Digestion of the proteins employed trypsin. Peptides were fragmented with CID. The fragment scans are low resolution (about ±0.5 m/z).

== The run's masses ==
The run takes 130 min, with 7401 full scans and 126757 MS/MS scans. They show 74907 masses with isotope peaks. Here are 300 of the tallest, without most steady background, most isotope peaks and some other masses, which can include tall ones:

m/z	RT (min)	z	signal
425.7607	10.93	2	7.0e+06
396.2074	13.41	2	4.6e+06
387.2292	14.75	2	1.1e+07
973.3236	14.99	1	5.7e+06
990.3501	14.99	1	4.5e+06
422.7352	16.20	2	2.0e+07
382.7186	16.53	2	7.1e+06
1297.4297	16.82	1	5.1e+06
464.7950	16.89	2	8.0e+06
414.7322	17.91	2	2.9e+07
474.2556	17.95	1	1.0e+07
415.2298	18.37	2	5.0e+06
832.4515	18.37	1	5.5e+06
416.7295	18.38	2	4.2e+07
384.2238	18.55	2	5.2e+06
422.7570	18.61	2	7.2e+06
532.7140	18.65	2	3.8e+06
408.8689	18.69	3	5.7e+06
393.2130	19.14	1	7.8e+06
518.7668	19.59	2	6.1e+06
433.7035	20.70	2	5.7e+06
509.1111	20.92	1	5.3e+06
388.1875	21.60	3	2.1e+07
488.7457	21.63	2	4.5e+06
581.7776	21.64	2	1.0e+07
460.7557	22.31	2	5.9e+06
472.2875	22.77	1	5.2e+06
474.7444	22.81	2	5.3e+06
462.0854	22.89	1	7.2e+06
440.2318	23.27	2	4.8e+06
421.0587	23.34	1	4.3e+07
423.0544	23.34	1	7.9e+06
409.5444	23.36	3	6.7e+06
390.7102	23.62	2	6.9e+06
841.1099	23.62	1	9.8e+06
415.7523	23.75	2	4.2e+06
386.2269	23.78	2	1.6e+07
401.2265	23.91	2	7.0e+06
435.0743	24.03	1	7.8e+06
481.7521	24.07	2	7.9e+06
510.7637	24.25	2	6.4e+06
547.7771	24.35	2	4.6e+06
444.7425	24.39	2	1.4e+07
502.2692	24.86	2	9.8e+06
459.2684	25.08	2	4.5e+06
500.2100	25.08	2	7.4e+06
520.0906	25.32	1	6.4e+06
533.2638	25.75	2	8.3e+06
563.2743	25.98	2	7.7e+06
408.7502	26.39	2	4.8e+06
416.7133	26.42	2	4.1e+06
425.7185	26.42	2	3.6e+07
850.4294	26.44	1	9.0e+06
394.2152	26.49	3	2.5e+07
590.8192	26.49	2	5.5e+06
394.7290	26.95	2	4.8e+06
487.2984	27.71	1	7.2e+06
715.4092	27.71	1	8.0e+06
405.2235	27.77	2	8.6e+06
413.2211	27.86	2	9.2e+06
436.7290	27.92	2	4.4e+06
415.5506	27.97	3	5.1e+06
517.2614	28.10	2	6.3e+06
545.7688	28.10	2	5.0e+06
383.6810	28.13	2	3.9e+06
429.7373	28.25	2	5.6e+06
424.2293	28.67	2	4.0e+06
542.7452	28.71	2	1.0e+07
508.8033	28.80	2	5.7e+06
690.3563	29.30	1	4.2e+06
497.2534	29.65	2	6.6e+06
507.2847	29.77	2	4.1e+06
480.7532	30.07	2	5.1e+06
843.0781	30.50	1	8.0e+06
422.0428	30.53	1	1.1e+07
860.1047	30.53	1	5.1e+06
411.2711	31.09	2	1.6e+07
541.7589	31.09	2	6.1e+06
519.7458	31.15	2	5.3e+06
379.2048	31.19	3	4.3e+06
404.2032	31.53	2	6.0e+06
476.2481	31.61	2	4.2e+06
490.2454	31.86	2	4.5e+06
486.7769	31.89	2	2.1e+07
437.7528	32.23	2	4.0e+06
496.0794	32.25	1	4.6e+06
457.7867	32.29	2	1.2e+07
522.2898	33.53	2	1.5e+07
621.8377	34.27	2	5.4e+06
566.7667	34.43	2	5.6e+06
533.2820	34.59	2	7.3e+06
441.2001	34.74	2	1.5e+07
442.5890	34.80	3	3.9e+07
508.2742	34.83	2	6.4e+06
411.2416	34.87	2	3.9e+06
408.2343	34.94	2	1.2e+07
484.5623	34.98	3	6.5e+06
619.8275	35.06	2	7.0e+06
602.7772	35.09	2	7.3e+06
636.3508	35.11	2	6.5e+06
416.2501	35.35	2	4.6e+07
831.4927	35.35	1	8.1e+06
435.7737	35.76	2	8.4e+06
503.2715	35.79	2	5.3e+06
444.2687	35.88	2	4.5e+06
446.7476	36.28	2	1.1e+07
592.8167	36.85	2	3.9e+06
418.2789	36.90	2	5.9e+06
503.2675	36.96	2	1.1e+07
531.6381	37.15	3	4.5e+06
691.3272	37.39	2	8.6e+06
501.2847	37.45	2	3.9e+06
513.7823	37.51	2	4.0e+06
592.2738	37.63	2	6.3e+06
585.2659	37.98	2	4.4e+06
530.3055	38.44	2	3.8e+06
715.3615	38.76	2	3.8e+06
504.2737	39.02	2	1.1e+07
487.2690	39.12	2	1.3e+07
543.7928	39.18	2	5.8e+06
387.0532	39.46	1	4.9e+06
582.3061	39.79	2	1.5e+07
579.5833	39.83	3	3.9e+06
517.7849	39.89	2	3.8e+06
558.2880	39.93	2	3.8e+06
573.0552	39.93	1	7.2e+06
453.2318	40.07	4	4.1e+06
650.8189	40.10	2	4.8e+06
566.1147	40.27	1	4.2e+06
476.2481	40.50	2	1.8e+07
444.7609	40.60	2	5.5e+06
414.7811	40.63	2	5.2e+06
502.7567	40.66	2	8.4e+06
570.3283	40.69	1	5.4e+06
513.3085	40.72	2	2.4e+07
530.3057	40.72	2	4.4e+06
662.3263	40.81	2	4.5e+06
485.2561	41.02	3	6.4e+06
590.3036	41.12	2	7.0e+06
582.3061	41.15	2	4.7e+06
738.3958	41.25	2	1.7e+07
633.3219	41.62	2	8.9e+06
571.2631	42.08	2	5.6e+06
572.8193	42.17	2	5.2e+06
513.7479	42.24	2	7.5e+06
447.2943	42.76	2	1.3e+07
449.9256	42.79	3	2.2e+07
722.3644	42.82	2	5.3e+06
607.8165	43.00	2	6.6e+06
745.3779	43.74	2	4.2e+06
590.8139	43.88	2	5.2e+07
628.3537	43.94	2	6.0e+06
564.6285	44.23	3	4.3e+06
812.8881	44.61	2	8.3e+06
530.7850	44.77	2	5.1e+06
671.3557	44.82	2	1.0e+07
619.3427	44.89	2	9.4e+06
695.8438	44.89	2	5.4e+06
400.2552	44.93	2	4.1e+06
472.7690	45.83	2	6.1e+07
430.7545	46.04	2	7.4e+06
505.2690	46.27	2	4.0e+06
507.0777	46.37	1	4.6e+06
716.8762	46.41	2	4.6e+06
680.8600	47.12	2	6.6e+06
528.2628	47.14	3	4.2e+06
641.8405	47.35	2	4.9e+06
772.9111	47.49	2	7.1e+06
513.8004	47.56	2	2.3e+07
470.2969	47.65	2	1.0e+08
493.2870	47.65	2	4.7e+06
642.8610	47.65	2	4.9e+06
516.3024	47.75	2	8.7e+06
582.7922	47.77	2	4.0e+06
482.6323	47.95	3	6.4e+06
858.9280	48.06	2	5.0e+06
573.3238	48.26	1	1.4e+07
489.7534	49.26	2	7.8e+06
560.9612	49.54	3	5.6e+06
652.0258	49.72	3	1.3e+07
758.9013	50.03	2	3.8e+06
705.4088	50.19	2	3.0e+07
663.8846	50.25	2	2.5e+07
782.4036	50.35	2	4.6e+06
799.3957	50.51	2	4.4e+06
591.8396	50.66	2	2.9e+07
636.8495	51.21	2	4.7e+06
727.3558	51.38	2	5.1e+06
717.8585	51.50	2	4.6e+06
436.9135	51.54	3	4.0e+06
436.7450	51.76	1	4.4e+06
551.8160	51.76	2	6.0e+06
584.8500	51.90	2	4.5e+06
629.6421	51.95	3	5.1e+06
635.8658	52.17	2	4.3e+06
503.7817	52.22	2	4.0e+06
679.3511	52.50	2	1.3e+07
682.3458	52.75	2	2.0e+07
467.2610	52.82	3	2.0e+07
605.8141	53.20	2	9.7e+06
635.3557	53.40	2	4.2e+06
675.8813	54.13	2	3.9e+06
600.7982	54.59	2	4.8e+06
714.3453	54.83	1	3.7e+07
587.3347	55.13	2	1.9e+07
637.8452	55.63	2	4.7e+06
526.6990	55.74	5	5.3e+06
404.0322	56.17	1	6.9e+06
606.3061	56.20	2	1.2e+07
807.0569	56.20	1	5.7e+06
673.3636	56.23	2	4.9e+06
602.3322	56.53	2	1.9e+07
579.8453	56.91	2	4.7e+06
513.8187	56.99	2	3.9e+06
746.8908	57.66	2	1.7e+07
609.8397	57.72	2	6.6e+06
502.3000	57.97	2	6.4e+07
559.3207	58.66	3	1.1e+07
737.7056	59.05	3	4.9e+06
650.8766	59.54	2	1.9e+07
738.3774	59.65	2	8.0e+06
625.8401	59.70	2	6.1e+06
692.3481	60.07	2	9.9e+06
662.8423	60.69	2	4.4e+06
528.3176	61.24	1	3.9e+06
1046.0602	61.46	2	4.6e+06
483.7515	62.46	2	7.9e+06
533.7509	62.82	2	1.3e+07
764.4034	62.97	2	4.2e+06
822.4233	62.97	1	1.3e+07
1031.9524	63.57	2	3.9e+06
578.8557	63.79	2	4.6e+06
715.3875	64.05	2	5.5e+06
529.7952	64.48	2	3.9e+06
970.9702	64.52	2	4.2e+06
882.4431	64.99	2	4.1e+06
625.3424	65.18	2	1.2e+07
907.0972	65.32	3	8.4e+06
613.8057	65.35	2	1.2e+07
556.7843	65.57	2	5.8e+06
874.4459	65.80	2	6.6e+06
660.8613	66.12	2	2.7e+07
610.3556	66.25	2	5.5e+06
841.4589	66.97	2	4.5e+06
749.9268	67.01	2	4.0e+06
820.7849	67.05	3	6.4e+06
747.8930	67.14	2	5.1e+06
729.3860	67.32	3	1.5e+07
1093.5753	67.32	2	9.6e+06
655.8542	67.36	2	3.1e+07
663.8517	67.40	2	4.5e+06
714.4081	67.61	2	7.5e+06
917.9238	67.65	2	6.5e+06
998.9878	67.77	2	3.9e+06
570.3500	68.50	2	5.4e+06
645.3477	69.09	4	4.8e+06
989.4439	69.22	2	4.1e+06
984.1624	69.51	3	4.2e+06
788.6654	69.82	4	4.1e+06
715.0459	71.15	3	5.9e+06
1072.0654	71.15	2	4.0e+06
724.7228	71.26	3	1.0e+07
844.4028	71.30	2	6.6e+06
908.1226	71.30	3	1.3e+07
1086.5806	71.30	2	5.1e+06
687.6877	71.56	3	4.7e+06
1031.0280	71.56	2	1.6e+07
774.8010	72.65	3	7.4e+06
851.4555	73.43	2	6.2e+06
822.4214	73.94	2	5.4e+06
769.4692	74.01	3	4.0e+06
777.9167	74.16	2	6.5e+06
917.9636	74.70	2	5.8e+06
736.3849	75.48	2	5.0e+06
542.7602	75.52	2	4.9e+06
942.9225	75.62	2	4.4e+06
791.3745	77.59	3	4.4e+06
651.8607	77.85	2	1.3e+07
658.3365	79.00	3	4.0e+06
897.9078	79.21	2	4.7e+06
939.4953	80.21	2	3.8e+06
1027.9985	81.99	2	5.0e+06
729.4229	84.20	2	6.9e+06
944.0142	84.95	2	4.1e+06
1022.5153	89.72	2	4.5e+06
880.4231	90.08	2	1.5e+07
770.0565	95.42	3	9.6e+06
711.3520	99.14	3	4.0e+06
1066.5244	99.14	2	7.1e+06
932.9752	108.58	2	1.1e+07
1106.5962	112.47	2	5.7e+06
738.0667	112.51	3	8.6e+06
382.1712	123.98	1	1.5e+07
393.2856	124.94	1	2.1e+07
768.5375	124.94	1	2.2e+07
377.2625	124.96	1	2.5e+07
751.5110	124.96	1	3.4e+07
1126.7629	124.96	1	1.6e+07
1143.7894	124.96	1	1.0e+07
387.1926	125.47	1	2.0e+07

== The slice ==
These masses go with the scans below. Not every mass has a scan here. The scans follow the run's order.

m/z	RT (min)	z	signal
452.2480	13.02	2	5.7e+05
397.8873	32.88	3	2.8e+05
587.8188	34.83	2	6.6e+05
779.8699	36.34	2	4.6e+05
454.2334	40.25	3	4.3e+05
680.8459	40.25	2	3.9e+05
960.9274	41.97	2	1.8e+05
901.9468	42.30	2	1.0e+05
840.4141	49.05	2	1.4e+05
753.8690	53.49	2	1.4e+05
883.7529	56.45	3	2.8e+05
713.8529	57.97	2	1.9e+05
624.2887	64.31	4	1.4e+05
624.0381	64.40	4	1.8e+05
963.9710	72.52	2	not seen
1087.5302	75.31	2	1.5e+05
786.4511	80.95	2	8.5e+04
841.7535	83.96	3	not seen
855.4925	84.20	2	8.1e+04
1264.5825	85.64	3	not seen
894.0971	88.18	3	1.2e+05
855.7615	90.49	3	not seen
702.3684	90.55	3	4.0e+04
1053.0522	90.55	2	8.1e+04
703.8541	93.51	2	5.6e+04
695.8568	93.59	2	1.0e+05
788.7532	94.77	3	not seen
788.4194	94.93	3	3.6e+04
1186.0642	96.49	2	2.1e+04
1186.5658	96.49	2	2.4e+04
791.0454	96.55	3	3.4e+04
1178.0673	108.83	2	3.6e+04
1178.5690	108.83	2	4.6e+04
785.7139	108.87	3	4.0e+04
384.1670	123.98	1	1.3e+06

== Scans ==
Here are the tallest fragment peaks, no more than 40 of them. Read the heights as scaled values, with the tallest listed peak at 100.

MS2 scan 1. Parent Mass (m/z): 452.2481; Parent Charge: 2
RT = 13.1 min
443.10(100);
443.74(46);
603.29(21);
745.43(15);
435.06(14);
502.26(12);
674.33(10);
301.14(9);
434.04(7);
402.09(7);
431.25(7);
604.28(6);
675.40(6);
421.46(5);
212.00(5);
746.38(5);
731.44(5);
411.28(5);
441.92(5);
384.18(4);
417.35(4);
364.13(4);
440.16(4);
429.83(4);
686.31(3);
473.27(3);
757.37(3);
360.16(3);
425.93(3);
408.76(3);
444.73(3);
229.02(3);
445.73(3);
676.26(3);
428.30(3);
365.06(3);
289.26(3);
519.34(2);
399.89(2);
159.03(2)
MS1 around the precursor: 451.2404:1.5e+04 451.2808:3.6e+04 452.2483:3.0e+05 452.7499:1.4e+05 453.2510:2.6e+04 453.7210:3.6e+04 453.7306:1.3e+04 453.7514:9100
Interpretation: GTAATAAAAAK
Confidence: 99%
Not ruled out: none in contention
Assigned peaks:
443.10  precursor-H2O^2
603.29  y7
745.43  y9
502.26  y6
674.33  y8
301.14  b4
402.09  b5
431.25  y5
604.28  y7 isotope
675.40  y8 isotope
212.00  b3-H2O
746.38  y9 isotope
384.18  b5-H2O
686.31  b9
473.27  b6
757.37  b10
360.16  y4
289.26  y3
159.03  b2

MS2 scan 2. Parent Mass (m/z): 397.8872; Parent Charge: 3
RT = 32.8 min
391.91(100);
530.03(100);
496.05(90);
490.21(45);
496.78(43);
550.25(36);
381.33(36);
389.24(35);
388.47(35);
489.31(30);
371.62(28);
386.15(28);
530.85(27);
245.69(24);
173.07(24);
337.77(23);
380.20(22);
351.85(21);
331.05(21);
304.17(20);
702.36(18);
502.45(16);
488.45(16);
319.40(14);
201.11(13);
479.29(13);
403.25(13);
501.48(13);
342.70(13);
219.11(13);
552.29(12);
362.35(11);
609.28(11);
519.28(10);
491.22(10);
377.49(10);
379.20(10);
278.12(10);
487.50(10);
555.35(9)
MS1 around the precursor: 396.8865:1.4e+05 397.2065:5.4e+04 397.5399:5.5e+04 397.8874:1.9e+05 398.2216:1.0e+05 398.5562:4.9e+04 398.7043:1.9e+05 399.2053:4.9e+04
Interpretation: SIRPTFSVER
Confidence: 80%
Not ruled out: none in contention
Assigned peaks:
391.91  precursor-H2O^3
496.05  y8^2
490.21  y4
386.15  y3-NH3 or b7-H2O^2
245.69  y4^2
173.07  a2
351.85  b6^2
304.17  y2
702.36  b6
319.40  y5^2
201.11  b2
403.25  y3
491.22  y4 isotope
278.12  b5^2
555.35  b5

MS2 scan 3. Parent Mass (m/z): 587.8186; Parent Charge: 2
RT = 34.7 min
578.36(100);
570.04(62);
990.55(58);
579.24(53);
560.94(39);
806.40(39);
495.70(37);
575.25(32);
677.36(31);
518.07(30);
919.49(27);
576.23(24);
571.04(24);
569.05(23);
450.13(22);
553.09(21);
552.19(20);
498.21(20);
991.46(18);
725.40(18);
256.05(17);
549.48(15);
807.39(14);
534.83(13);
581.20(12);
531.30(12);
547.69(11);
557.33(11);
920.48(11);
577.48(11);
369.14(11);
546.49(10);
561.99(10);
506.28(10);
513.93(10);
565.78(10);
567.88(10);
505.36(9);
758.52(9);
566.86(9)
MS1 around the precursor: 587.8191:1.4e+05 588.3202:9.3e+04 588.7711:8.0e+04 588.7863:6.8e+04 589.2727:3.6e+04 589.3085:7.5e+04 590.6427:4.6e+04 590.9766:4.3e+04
Interpretation: AIALEVQSESK
Confidence: 99%
Not ruled out: none in contention
Assigned peaks:
578.36  y5
990.55  y9
806.40  y7
495.70  y9^2
677.36  y6
919.49  y8
450.13  y4
498.21  b5
991.46  y9 isotope
725.40  b7
256.05  b3
807.39  y7 isotope
920.48  y8 isotope
369.14  b4

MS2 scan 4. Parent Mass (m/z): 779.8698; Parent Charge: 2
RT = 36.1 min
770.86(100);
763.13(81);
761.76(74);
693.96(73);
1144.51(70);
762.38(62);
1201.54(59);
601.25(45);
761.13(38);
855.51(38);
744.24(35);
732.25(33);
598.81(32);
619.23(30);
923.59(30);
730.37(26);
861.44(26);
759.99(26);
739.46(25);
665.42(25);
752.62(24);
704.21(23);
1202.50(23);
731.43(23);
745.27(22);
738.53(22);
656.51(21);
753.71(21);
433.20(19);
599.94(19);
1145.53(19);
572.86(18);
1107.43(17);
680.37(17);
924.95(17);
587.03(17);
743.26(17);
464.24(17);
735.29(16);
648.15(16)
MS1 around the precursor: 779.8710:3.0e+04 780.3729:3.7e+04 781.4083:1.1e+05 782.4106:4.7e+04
Interpretation: ATGGAGPGEELSVEER
Confidence: 99%
Not ruled out: none in contention
Assigned peaks:
770.86  precursor-H2O^2
693.96  y14^2
1144.51  y10
1201.54  y11
601.25  y11^2 or y5-H2O
744.24  y15^2
732.25  y6
619.23  y5
861.44  y7
665.42  y13^2
1202.50  y11 isotope
433.20  y3
1145.53  y10 isotope
572.86  y10^2

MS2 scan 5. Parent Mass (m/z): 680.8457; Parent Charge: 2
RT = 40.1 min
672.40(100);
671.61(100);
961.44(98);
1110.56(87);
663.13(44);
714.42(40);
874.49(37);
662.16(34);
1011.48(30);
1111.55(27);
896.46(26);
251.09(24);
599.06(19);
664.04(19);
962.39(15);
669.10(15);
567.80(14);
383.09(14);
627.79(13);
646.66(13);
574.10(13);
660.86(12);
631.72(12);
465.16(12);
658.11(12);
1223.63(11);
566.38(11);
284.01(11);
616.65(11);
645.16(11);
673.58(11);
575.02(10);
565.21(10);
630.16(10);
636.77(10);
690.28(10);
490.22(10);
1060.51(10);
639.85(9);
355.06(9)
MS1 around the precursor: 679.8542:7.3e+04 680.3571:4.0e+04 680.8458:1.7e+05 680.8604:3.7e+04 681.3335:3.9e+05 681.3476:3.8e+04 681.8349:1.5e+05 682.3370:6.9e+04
Interpretation: HLVDQYLESTR
Confidence: 90%
Not ruled out: none in contention
Assigned peaks:
671.61  precursor-H2O^2
1110.56  y9
1011.48  y8
1111.55  y9 isotope
896.46  y7
251.09  b2
465.16  b4
1223.63  y10

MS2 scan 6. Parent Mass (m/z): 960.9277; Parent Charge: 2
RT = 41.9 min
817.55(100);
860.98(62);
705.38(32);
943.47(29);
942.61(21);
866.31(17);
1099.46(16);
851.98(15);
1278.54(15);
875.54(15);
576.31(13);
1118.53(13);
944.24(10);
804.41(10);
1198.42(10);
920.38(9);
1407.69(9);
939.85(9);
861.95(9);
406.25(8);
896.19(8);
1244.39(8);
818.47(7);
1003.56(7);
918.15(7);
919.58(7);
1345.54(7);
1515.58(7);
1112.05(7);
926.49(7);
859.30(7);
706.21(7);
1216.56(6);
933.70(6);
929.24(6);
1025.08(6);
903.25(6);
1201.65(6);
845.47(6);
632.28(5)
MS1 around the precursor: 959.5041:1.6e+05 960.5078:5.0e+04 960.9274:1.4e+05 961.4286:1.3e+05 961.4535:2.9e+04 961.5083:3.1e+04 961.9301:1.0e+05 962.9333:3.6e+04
Interpretation: EASPEEC(cam)DQAVEGLSTAK
Confidence: 99%
Not ruled out: none in contention
Assigned peaks:
817.55  y15^2
860.98  y16^2
705.38  y7
1099.46  b10-H2O
851.98  y16-H2O^2
1278.54  y12
875.54  y9
576.31  y6
1118.53  y11
804.41  y8
1198.42  b11-H2O
1407.69  y13
406.25  y4
1003.56  y10
1345.54  b12
1515.58  b14
706.21  y7 isotope
1216.56  b11

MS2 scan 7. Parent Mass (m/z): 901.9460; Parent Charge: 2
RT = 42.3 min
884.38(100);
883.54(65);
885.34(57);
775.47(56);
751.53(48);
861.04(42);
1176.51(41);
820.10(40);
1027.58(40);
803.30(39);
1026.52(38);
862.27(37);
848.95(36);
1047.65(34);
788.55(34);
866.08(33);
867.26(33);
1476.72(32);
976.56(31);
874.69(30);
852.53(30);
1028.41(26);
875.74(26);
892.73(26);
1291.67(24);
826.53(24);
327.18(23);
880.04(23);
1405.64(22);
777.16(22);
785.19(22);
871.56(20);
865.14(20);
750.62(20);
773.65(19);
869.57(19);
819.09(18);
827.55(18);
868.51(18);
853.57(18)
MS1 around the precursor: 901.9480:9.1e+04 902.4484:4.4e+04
Interpretation: NLVANDEANSGGNSSLLK
Confidence: 99%
Not ruled out: none in contention
Assigned peaks:
775.47  y8
1176.51  y12
1047.65  y11
788.55  y16^2
1476.72  y15
976.56  y10
892.73  precursor-H2O^2
1291.67  y13
327.18  b3
1405.64  y14

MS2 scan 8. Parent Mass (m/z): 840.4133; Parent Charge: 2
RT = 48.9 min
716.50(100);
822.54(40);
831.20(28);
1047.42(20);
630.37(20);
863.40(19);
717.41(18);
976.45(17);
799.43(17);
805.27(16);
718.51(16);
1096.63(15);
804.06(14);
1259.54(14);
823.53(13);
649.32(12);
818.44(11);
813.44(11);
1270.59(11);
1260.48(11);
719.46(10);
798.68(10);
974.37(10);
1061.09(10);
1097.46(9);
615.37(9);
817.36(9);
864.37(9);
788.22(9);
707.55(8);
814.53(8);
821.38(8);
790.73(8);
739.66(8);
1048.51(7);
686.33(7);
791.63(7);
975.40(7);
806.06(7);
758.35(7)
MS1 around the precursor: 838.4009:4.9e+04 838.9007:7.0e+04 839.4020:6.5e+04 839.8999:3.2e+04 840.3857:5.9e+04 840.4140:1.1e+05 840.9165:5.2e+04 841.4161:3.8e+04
Interpretation: FTPSTVAIDVNSGESR
Confidence: 90%
Not ruled out: none in contention
Assigned peaks:
716.50  y14^2
1047.42  y10
863.40  y8
976.45  y9
799.43  b8-H2O
649.32  y6
615.37  b6-H2O
817.36  b8
864.37  y8 isotope
1048.51  y10 isotope
686.33  b7-H2O

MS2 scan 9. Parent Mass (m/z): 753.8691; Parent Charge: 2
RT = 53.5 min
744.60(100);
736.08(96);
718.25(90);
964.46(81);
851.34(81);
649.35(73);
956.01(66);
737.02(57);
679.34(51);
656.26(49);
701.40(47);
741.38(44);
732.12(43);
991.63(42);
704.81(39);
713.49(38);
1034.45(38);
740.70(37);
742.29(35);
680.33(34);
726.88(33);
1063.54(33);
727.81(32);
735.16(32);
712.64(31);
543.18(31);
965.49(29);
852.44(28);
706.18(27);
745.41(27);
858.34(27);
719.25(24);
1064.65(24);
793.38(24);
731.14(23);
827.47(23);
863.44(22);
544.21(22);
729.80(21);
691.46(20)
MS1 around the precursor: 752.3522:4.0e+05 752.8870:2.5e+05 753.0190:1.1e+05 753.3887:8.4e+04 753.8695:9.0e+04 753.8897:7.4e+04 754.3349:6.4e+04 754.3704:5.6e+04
Interpretation: DEAGAVITTPEEFK
Confidence: 90%
Not ruled out: none in contention
Assigned peaks:
744.60  precursor-H2O^2
964.46  y8
851.34  y7
649.35  y5
656.26  b7
1063.54  y9
543.18  b6
965.49  y8 isotope
852.44  y7 isotope
858.34  b9
1064.65  y9 isotope

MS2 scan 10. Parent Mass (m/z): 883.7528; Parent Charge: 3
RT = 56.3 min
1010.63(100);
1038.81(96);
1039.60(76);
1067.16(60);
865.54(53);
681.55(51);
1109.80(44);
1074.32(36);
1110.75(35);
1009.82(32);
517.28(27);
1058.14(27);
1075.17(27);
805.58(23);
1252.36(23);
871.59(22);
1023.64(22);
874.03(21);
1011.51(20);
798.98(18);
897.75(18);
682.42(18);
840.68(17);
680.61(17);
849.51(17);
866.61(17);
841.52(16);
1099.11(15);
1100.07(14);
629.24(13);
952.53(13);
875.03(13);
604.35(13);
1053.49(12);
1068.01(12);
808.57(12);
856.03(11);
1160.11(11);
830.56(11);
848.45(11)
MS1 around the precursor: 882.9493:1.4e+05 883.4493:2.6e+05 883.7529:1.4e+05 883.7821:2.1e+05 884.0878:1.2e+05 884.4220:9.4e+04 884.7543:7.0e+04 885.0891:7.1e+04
Interpretation: SHSEIVSGTGENIGEVTSGGFSPC(cam)LK
Confidence: 90%
Not ruled out: none in contention
Assigned peaks:
1067.16  b22^2
865.54  y8
517.28  y4
1058.14  b22-H2O^2
1252.36  b25^2
1023.64  b21^2
798.98  b16^2
849.51  b17^2
866.61  y8 isotope
952.53  y9
604.35  y5
1053.49  y10
808.57  y7

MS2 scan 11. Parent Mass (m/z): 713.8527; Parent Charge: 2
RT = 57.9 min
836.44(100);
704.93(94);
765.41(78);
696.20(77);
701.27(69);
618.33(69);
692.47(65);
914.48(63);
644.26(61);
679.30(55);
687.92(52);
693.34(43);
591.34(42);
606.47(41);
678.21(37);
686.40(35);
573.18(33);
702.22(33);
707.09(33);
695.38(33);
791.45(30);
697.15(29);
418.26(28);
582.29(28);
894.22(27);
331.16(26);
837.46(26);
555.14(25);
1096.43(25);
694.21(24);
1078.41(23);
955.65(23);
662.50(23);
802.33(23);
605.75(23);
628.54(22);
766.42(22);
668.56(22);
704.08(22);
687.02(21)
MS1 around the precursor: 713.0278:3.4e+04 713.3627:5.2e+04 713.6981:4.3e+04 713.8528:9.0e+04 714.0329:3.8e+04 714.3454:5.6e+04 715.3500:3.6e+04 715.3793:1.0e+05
Interpretation: ETC(cam)SIAFSLSGVR
Confidence: 90%
Not ruled out: none in contention
Assigned peaks:
836.44  y8
704.93  precursor-H2O^2
765.41  y7
618.33  y6
644.26  b6-H2O
591.34  b5
573.18  b5-H2O
418.26  y4
331.16  y3
837.46  y8 isotope
1096.43  b10
1078.41  b10-H2O
766.42  y7 isotope

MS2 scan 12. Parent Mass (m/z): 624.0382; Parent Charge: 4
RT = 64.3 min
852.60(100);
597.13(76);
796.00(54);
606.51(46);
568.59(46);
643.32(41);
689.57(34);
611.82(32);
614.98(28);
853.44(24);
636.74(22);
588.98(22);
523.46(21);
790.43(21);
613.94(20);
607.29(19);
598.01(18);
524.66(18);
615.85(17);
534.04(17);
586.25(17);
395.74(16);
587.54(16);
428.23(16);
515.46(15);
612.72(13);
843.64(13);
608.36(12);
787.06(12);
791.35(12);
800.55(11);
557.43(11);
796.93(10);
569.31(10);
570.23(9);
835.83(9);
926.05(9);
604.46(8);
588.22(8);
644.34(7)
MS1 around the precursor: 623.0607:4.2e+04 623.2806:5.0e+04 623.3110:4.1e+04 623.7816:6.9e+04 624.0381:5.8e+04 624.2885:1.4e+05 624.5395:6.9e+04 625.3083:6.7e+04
Interpretation: LNEHHMFDFTC(cam)SALFGGTPPSK
Confidence: 90%
Not ruled out: none in contention
Assigned peaks:
852.60  b14^2
796.00  b13^2
568.59  b14^3
643.32  y7
689.57  b18^3
636.74  b10^2 or b16^3
790.43  y8
586.25  y6
395.74  y8^2
428.23  y4
791.35  y8 isotope
569.31  y6-NH3
926.05  b15^2
644.34  y7 isotope

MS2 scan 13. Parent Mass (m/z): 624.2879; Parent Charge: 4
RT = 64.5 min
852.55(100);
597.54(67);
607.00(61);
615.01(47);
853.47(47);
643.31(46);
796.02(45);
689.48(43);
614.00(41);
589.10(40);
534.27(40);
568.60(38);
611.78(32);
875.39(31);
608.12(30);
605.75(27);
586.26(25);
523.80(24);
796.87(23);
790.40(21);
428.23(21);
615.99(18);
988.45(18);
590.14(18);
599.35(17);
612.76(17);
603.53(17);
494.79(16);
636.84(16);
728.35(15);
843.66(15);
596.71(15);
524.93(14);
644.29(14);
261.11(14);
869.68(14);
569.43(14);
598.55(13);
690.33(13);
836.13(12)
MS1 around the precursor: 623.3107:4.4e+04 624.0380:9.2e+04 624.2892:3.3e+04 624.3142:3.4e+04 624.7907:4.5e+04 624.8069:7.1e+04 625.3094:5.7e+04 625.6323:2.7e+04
Interpretation: LNEHHMFDFTC(cam)SALFGGTPPSK picked at isotope +1
Confidence: 90%
Not ruled out: none in contention
Assigned peaks:
852.55  b14^2
643.31  y7
796.02  b13^2
689.48  b18^3
568.60  b14^3
611.78  y12^2
586.26  y6
790.40  y8
428.23  y4
636.84  b10^2 or b16^3
644.29  y7 isotope

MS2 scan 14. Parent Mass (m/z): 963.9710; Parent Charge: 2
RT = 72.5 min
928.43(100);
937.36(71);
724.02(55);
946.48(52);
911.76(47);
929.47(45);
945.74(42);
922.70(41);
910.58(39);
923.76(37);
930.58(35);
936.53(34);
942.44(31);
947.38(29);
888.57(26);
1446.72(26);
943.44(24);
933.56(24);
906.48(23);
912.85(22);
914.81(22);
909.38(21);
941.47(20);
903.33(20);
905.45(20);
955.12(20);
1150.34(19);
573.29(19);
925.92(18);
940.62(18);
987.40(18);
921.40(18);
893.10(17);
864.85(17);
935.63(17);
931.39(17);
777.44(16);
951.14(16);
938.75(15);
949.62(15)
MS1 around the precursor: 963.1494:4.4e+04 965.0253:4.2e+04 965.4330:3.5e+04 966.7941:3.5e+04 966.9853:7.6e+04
Interpretation: TGSDGVMEYVTTLPEISK
Confidence: 60%
Not ruled out: none in contention
Assigned peaks:
888.57  y8
955.12  precursor-H2O^2
573.29  y5
987.40  y9
777.44  b8

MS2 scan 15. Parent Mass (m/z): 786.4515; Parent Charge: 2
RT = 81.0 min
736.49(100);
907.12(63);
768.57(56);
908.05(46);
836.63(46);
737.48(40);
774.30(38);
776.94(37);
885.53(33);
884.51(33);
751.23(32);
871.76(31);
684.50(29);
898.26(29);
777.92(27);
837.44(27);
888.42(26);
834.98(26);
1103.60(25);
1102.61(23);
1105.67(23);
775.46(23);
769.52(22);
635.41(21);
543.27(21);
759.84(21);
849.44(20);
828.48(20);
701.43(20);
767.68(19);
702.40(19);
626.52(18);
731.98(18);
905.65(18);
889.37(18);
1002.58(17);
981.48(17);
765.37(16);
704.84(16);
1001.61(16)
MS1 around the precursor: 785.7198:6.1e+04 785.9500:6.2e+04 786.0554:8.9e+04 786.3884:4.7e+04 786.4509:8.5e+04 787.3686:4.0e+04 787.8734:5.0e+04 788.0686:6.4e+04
Interpretation: ILEITLDDLVIGEK picked at isotope +1
Confidence: 60%
Not ruled out: none in contention
Assigned peaks:
776.94  precursor-H2O^2
888.42  y8
1102.61  y10
889.37  y8 isotope
1001.61  y9

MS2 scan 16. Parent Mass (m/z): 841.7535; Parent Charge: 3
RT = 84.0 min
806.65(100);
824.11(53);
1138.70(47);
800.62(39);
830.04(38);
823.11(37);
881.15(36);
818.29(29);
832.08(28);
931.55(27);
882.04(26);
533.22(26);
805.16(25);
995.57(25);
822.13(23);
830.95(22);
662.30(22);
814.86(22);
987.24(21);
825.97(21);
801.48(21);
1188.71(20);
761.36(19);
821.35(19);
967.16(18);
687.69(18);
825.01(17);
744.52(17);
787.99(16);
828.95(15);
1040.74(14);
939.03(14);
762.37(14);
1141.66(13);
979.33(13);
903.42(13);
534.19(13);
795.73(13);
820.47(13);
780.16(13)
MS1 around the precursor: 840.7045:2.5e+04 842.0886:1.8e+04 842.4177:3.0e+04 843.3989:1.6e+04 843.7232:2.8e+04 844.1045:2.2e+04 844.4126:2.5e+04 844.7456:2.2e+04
Interpretation: not identified

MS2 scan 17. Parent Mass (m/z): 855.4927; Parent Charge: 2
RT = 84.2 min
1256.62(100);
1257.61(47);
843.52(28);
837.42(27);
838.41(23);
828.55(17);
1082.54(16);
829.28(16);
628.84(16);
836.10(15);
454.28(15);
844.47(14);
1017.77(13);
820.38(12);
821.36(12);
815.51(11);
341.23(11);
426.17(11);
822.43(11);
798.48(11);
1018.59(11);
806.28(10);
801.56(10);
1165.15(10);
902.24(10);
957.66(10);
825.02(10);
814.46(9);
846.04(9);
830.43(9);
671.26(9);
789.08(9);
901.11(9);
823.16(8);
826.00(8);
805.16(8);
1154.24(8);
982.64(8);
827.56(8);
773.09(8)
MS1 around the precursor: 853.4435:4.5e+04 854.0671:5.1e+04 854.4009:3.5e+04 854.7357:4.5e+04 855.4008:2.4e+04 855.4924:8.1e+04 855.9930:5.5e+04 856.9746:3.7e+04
Interpretation: IIGGIPDDLLQLSSLR
Confidence: 55%
Not ruled out: none in contention
Assigned peaks:
1256.62  y11
1257.61  y11 isotope
628.84  y11^2
454.28  b5
341.23  b4
426.17  a5
798.48  y7-H2O

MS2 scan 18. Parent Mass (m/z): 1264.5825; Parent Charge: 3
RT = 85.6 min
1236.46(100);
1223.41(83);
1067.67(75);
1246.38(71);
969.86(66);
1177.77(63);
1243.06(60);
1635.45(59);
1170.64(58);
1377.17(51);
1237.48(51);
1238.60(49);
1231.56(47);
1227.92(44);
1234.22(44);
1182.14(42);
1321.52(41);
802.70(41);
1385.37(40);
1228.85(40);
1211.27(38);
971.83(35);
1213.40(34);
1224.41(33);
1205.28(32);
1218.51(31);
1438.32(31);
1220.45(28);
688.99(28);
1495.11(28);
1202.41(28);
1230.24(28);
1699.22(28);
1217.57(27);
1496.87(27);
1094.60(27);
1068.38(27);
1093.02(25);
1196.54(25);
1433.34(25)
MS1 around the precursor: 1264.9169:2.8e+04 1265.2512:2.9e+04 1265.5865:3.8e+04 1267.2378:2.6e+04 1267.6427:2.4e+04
Interpretation: FTEQN(deam)GMTIQWTGYPVGYNPMGSSEDYIINHLK
Confidence: 45%
Not ruled out: FTEQNGMTIQWTGYPVGYNPMGSSEDYIIN(deam)HLK - 25%; FTEQNGMTIQWTGYPVGYN(deam)PMGSSEDYIINHLK - 15%
Assigned peaks for the leading candidate:
1067.67  y19^2
969.86  y17^2
1177.77  y21^2
1231.56  y10
1227.92  y22^2
1182.14  y31^3
1321.52  y23^2
1385.37  y24^2
1699.22  y30-H2O^2 or y30-NH3^2

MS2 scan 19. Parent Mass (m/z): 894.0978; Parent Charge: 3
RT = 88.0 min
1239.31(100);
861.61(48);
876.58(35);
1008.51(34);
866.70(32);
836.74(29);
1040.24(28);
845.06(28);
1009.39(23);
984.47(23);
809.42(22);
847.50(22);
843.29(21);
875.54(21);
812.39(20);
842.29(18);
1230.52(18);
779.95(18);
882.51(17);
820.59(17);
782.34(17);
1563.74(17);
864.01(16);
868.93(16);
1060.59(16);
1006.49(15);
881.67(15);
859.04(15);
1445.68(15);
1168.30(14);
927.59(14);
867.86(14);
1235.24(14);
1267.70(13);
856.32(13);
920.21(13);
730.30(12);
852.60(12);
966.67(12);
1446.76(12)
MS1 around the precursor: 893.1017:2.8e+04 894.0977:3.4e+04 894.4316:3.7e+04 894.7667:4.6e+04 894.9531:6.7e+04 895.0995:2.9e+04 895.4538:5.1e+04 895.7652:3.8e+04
Interpretation: FVVTDPENQSLEVDVFDWEQVGK
Confidence: 60%
Not ruled out: none in contention
Assigned peaks:
1239.31  b21^2
861.61  y7
1008.51  y8
1009.39  y8 isotope
1230.52  b11
782.34  y13^2
1563.74  y13
1168.30  y20^2
730.30  b13^2

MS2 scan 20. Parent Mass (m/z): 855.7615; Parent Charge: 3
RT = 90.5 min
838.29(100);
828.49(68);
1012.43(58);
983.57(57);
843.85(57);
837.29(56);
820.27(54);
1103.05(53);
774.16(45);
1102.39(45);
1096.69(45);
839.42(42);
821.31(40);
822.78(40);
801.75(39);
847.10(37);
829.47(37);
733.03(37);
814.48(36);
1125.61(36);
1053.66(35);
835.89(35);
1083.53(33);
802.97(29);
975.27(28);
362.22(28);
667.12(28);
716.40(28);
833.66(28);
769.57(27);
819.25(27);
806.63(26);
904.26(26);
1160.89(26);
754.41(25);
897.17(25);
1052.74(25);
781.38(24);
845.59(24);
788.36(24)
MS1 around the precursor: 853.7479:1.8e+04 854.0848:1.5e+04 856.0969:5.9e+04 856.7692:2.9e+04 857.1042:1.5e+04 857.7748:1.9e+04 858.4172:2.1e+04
Interpretation: YIVAGLVGSC(cam)VISYAC(cam)DYIVSQK
Confidence: 90%
Not ruled out: none in contention
Assigned peaks:
1012.43  y8
1102.39  b20^2
733.03  b14-H2O^2
1083.53  y9
975.27  y17^2
362.22  y3
667.12  y11^2
716.40  b7
897.17  y15^2

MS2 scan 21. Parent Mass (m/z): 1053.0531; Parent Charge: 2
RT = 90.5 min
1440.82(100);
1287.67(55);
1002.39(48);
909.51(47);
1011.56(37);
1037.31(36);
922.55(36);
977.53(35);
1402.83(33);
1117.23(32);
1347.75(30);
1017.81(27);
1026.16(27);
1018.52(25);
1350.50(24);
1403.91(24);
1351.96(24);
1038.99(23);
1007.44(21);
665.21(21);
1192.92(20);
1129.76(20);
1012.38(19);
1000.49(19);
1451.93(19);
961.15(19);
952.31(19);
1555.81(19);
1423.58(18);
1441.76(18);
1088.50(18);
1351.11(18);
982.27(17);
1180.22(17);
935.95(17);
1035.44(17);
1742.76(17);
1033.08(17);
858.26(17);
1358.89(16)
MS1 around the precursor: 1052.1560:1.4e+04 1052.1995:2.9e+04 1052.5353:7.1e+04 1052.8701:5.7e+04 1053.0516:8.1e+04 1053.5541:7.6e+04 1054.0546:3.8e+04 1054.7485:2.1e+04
Interpretation: TSVFDDPTLEIQELTAVVK
Confidence: 90%
Not ruled out: none in contention
Assigned peaks:
1440.82  y13
1002.39  y18^2
909.51  y16^2
665.21  b6
1129.76  y10
1000.49  y9
1555.81  y14
1441.76  y13 isotope
1742.76  b16-H2O

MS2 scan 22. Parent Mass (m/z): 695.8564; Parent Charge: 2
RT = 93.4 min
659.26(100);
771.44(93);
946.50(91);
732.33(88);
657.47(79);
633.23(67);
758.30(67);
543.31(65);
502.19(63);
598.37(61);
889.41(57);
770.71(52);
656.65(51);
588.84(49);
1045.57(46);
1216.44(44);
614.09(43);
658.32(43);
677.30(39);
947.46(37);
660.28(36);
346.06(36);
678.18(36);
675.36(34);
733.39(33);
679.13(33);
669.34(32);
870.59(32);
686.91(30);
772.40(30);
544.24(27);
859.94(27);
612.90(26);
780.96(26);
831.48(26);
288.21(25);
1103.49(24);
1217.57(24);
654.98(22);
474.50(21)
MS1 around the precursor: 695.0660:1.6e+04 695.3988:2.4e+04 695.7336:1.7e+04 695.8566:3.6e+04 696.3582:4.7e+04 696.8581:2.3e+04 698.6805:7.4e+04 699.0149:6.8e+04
Interpretation: DVMVDVVMDVLR
Confidence: 99%
Not ruled out: none in contention
Assigned peaks:
659.26  b6
946.50  y8
732.33  y6
633.23  y5
758.30  b7
502.19  y4
889.41  b8
588.84  y10^2
1045.57  y9
1216.44  b11
947.46  y8 isotope
660.28  b6 isotope
346.06  b3
733.39  y6 isotope
686.91  precursor-H2O^2
831.48  y7
288.21  y2
1103.49  b10
1217.57  b11 isotope

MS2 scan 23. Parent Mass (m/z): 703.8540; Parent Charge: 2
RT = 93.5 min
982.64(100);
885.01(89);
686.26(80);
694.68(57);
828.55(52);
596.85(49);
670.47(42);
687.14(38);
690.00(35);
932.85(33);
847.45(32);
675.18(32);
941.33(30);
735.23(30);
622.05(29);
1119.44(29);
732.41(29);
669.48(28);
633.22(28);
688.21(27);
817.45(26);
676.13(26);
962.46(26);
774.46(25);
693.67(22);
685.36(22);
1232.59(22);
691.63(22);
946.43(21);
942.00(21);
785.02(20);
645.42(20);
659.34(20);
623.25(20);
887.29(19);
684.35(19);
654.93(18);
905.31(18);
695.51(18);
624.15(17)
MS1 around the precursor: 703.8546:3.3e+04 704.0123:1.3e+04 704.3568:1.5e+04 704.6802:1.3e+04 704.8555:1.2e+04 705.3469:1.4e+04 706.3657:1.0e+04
Against scan 22, this peptide measures about 16.00 Da heavier. Shared peaks include that scan's y5, y6 and y8. Moved by the same mass: scan 22's b6 to 675.18, b7 to 774.46, b8 to 905.31, b10 to 1119.44, b11 to 1232.59.
Interpretation: DVM(ox)VDVVMDVLR
Confidence: 95%
Not ruled out: none in contention
Assigned peaks:
694.68  precursor-H2O^2
596.85  y10^2
675.18  b6
1119.44  b10
732.41  y6
633.22  y5
774.46  b7
1232.59  b11
946.43  y8
887.29  b8-H2O
905.31  b8

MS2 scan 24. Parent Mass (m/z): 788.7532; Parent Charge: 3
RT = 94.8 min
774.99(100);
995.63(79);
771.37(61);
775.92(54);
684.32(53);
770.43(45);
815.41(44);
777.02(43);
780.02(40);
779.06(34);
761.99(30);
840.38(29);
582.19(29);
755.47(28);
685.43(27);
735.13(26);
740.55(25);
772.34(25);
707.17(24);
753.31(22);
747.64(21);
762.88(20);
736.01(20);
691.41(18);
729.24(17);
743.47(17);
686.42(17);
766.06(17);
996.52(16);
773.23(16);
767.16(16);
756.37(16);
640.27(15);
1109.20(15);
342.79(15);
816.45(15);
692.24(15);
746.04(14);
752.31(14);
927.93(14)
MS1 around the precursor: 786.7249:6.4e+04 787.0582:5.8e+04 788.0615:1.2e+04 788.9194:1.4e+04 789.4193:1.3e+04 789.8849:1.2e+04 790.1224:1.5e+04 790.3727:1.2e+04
Interpretation: YQTLNGVEFLLGNVMPPPVFK picked at isotope +1
Confidence: 60%
Not ruled out: none in contention
Assigned peaks:
774.99  b14^2
684.32  y6
815.41  y7
840.38  b15^2
685.43  y6 isotope
766.06  b14-H2O^2
640.27  b11^2
1109.20  b20^2
342.79  y6^2
816.45  y7 isotope

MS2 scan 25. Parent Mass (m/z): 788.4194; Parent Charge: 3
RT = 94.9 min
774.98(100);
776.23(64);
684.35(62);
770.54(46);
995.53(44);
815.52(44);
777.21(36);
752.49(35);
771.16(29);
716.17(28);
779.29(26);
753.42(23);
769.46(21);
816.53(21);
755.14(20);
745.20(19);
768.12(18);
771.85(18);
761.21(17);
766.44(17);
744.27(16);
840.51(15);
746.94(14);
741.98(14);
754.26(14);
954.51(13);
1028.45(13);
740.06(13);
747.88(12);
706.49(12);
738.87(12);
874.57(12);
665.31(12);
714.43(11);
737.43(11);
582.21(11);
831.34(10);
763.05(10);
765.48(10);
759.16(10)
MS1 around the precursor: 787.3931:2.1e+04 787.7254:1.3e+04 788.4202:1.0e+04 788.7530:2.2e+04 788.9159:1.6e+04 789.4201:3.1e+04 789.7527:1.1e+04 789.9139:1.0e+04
Interpretation: YQTLNGVEFLLGNVMPPPVFK
Confidence: 60%
Not ruled out: none in contention
Assigned peaks:
774.98  b14^2
684.35  y6
815.52  y7
816.53  y7 isotope
840.51  b15^2
1028.45  y9

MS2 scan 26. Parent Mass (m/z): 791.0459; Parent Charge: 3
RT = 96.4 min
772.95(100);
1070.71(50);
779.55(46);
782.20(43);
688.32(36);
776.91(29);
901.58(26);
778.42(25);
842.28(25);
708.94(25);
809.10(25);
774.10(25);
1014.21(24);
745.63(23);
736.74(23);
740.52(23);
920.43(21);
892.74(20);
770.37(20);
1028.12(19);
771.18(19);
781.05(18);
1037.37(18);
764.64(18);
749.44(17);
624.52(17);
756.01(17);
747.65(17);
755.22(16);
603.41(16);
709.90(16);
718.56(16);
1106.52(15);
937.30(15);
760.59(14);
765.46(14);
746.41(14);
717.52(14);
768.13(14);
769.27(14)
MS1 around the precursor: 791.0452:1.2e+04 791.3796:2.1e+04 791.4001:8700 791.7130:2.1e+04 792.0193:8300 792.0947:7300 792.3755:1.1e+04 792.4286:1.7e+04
Interpretation: NALDFNDFGATVM(ox)DGVTELLGR
Confidence: 60%
Not ruled out: none in contention
Assigned peaks:
1070.71  b20^2
688.32  y6
842.28  b16^2
1014.21  b19^2
764.64  b14^2
603.41  y11^2
1106.52  y10
937.30  b8

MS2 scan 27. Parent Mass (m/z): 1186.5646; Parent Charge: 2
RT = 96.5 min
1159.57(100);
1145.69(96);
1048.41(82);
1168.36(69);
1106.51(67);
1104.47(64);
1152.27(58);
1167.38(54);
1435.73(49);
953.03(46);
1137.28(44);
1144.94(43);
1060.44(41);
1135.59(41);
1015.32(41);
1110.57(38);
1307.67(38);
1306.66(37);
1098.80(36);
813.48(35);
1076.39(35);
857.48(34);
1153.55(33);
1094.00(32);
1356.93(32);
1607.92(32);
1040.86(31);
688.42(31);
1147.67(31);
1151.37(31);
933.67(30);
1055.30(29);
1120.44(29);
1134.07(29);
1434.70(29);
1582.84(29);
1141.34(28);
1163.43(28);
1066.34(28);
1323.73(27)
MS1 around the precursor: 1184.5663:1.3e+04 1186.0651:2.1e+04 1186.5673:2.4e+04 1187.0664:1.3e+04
Interpretation: NALDFNDFGATVM(ox)DGVTELLGR picked at isotope +1
Confidence: 50%
Not ruled out: NALDFN(deam)DFGATVM(ox)DGVTELLGR - 5%
Assigned peaks for the leading candidate:
1048.41  b10-NH3
1106.51  y10
1307.67  y12 isotope
1306.66  y12
688.42  y6
1120.44  y21-H2O^2 or y21-NH3^2
1434.70  y14

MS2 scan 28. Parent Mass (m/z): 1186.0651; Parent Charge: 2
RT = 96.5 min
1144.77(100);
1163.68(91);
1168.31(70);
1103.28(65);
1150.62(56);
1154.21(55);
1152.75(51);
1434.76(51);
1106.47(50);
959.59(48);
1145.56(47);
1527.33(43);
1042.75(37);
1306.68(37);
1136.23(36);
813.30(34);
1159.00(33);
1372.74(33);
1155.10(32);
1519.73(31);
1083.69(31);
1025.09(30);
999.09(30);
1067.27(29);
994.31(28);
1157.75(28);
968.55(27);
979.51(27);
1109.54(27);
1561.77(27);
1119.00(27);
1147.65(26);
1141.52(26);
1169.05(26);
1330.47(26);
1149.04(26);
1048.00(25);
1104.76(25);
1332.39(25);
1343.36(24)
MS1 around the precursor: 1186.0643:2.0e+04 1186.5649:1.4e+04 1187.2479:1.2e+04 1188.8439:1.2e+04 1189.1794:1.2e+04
Interpretation: NALDFNDFGATVM(ox)DGVTELLGR
Confidence: 90%
Not ruled out: none in contention
Assigned peaks:
1434.76  y14
1106.47  y10
959.59  y9
1306.68  y12
994.31  b9
979.51  y18^2

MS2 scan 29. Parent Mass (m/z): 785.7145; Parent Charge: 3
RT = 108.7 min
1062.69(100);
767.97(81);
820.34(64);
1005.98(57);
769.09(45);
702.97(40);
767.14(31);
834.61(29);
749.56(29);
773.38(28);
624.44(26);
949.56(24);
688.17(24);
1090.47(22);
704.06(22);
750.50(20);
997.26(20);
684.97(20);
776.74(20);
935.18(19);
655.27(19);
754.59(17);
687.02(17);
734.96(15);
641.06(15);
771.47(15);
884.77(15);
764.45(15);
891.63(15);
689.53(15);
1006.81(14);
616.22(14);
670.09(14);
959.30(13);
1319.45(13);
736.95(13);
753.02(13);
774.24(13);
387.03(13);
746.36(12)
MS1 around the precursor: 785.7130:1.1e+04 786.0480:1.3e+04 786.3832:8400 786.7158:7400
Interpretation: NALDFNDFGATVMDGVTELLGR
Confidence: 60%
Not ruled out: none in contention
Assigned peaks:
1062.69  b20^2
1005.98  b19^2
834.61  b16^2
773.38  b7-NH3
624.44  b12-H2O^2
949.56  b18^2
688.17  y6
1090.47  y10
884.77  b17^2
959.30  y9
774.24  b7-NH3 isotope

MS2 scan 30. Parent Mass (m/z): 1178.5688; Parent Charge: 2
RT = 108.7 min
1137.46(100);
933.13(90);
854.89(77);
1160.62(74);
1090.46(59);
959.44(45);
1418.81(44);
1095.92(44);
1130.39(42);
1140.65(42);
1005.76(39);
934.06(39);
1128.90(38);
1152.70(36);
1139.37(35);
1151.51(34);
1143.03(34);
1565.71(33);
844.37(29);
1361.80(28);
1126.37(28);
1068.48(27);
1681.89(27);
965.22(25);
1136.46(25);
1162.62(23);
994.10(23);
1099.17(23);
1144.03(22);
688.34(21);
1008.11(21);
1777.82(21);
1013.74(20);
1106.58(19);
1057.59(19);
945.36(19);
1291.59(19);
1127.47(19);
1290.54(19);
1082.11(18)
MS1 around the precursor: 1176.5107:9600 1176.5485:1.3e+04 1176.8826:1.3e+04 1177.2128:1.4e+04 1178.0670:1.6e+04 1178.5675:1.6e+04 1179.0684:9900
Interpretation: NALDFNDFGATVMDGVTELLGR picked at isotope +1
Confidence: 90%
Not ruled out: none in contention
Assigned peaks:
1090.46  y10
959.44  y9
1418.81  y14
1565.71  y15
844.37  y8
1361.80  y13
688.34  y6
1777.82  y17-NH3
1291.59  y12 isotope
1290.54  y12

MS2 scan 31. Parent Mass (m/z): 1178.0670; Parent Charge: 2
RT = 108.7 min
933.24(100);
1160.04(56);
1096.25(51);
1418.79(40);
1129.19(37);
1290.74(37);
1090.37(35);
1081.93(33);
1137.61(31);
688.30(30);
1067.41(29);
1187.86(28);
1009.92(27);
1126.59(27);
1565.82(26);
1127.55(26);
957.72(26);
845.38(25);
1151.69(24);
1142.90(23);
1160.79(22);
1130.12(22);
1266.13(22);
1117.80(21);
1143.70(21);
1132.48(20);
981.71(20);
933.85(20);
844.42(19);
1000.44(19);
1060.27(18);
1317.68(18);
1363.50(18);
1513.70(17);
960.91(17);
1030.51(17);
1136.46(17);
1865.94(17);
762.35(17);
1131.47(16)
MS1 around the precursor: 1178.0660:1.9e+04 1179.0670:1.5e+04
Compared with scan 28, the neutral mass is about 16.00 Da lighter. Shifted by that mass: scan 28's y10 to 1090.37, y12 to 1290.74, y14 to 1418.79.
Interpretation: NALDFNDFGATVMDGVTELLGR
Confidence: 90%
Not ruled out: none in contention
Assigned peaks:
1418.79  y14
1290.74  y12
1090.37  y10
688.30  y6
1565.82  y15
844.42  y8
762.35  a7

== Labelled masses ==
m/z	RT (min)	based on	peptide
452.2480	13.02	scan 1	GTAATAAAAAK
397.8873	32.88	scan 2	SIRPTFSVER (uncertain)
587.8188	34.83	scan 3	AIALEVQSESK
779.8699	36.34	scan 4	ATGGAGPGEELSVEER
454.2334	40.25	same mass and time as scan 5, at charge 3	HLVDQYLESTR
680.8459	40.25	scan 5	HLVDQYLESTR
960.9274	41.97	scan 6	EASPEEC(cam)DQAVEGLSTAK
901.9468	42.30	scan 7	NLVANDEANSGGNSSLLK
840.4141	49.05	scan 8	FTPSTVAIDVNSGESR
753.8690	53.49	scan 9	DEAGAVITTPEEFK
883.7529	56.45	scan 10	SHSEIVSGTGENIGEVTSGGFSPC(cam)LK
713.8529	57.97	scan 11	ETC(cam)SIAFSLSGVR
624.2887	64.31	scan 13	LNEHHMFDFTC(cam)SALFGGTPPSK picked at isotope +1
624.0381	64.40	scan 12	LNEHHMFDFTC(cam)SALFGGTPPSK
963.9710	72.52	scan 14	TGSDGVMEYVTTLPEISK (uncertain)
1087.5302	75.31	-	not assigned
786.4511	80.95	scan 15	ILEITLDDLVIGEK picked at isotope +1 (uncertain)
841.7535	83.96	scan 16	not assigned
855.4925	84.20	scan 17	IIGGIPDDLLQLSSLR (uncertain)
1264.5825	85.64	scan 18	FTEQN(deam)GMTIQWTGYPVGYNPMGSSEDYIINHLK (only a guess)
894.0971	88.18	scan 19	FVVTDPENQSLEVDVFDWEQVGK (uncertain)
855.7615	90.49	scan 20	YIVAGLVGSC(cam)VISYAC(cam)DYIVSQK
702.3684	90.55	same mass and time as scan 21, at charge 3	TSVFDDPTLEIQELTAVVK
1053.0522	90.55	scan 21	TSVFDDPTLEIQELTAVVK
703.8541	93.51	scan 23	DVM(ox)VDVVMDVLR
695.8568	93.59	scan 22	DVMVDVVMDVLR
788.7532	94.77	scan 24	YQTLNGVEFLLGNVMPPPVFK picked at isotope +1 (uncertain)
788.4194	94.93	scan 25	YQTLNGVEFLLGNVMPPPVFK (uncertain)
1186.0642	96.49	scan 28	NALDFNDFGATVM(ox)DGVTELLGR
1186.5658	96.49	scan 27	NALDFNDFGATVM(ox)DGVTELLGR picked at isotope +1 (only a guess)
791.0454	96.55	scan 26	NALDFNDFGATVM(ox)DGVTELLGR (uncertain)
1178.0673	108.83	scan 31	NALDFNDFGATVMDGVTELLGR
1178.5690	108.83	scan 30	NALDFNDFGATVMDGVTELLGR picked at isotope +1
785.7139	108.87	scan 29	NALDFNDFGATVMDGVTELLGR (uncertain)
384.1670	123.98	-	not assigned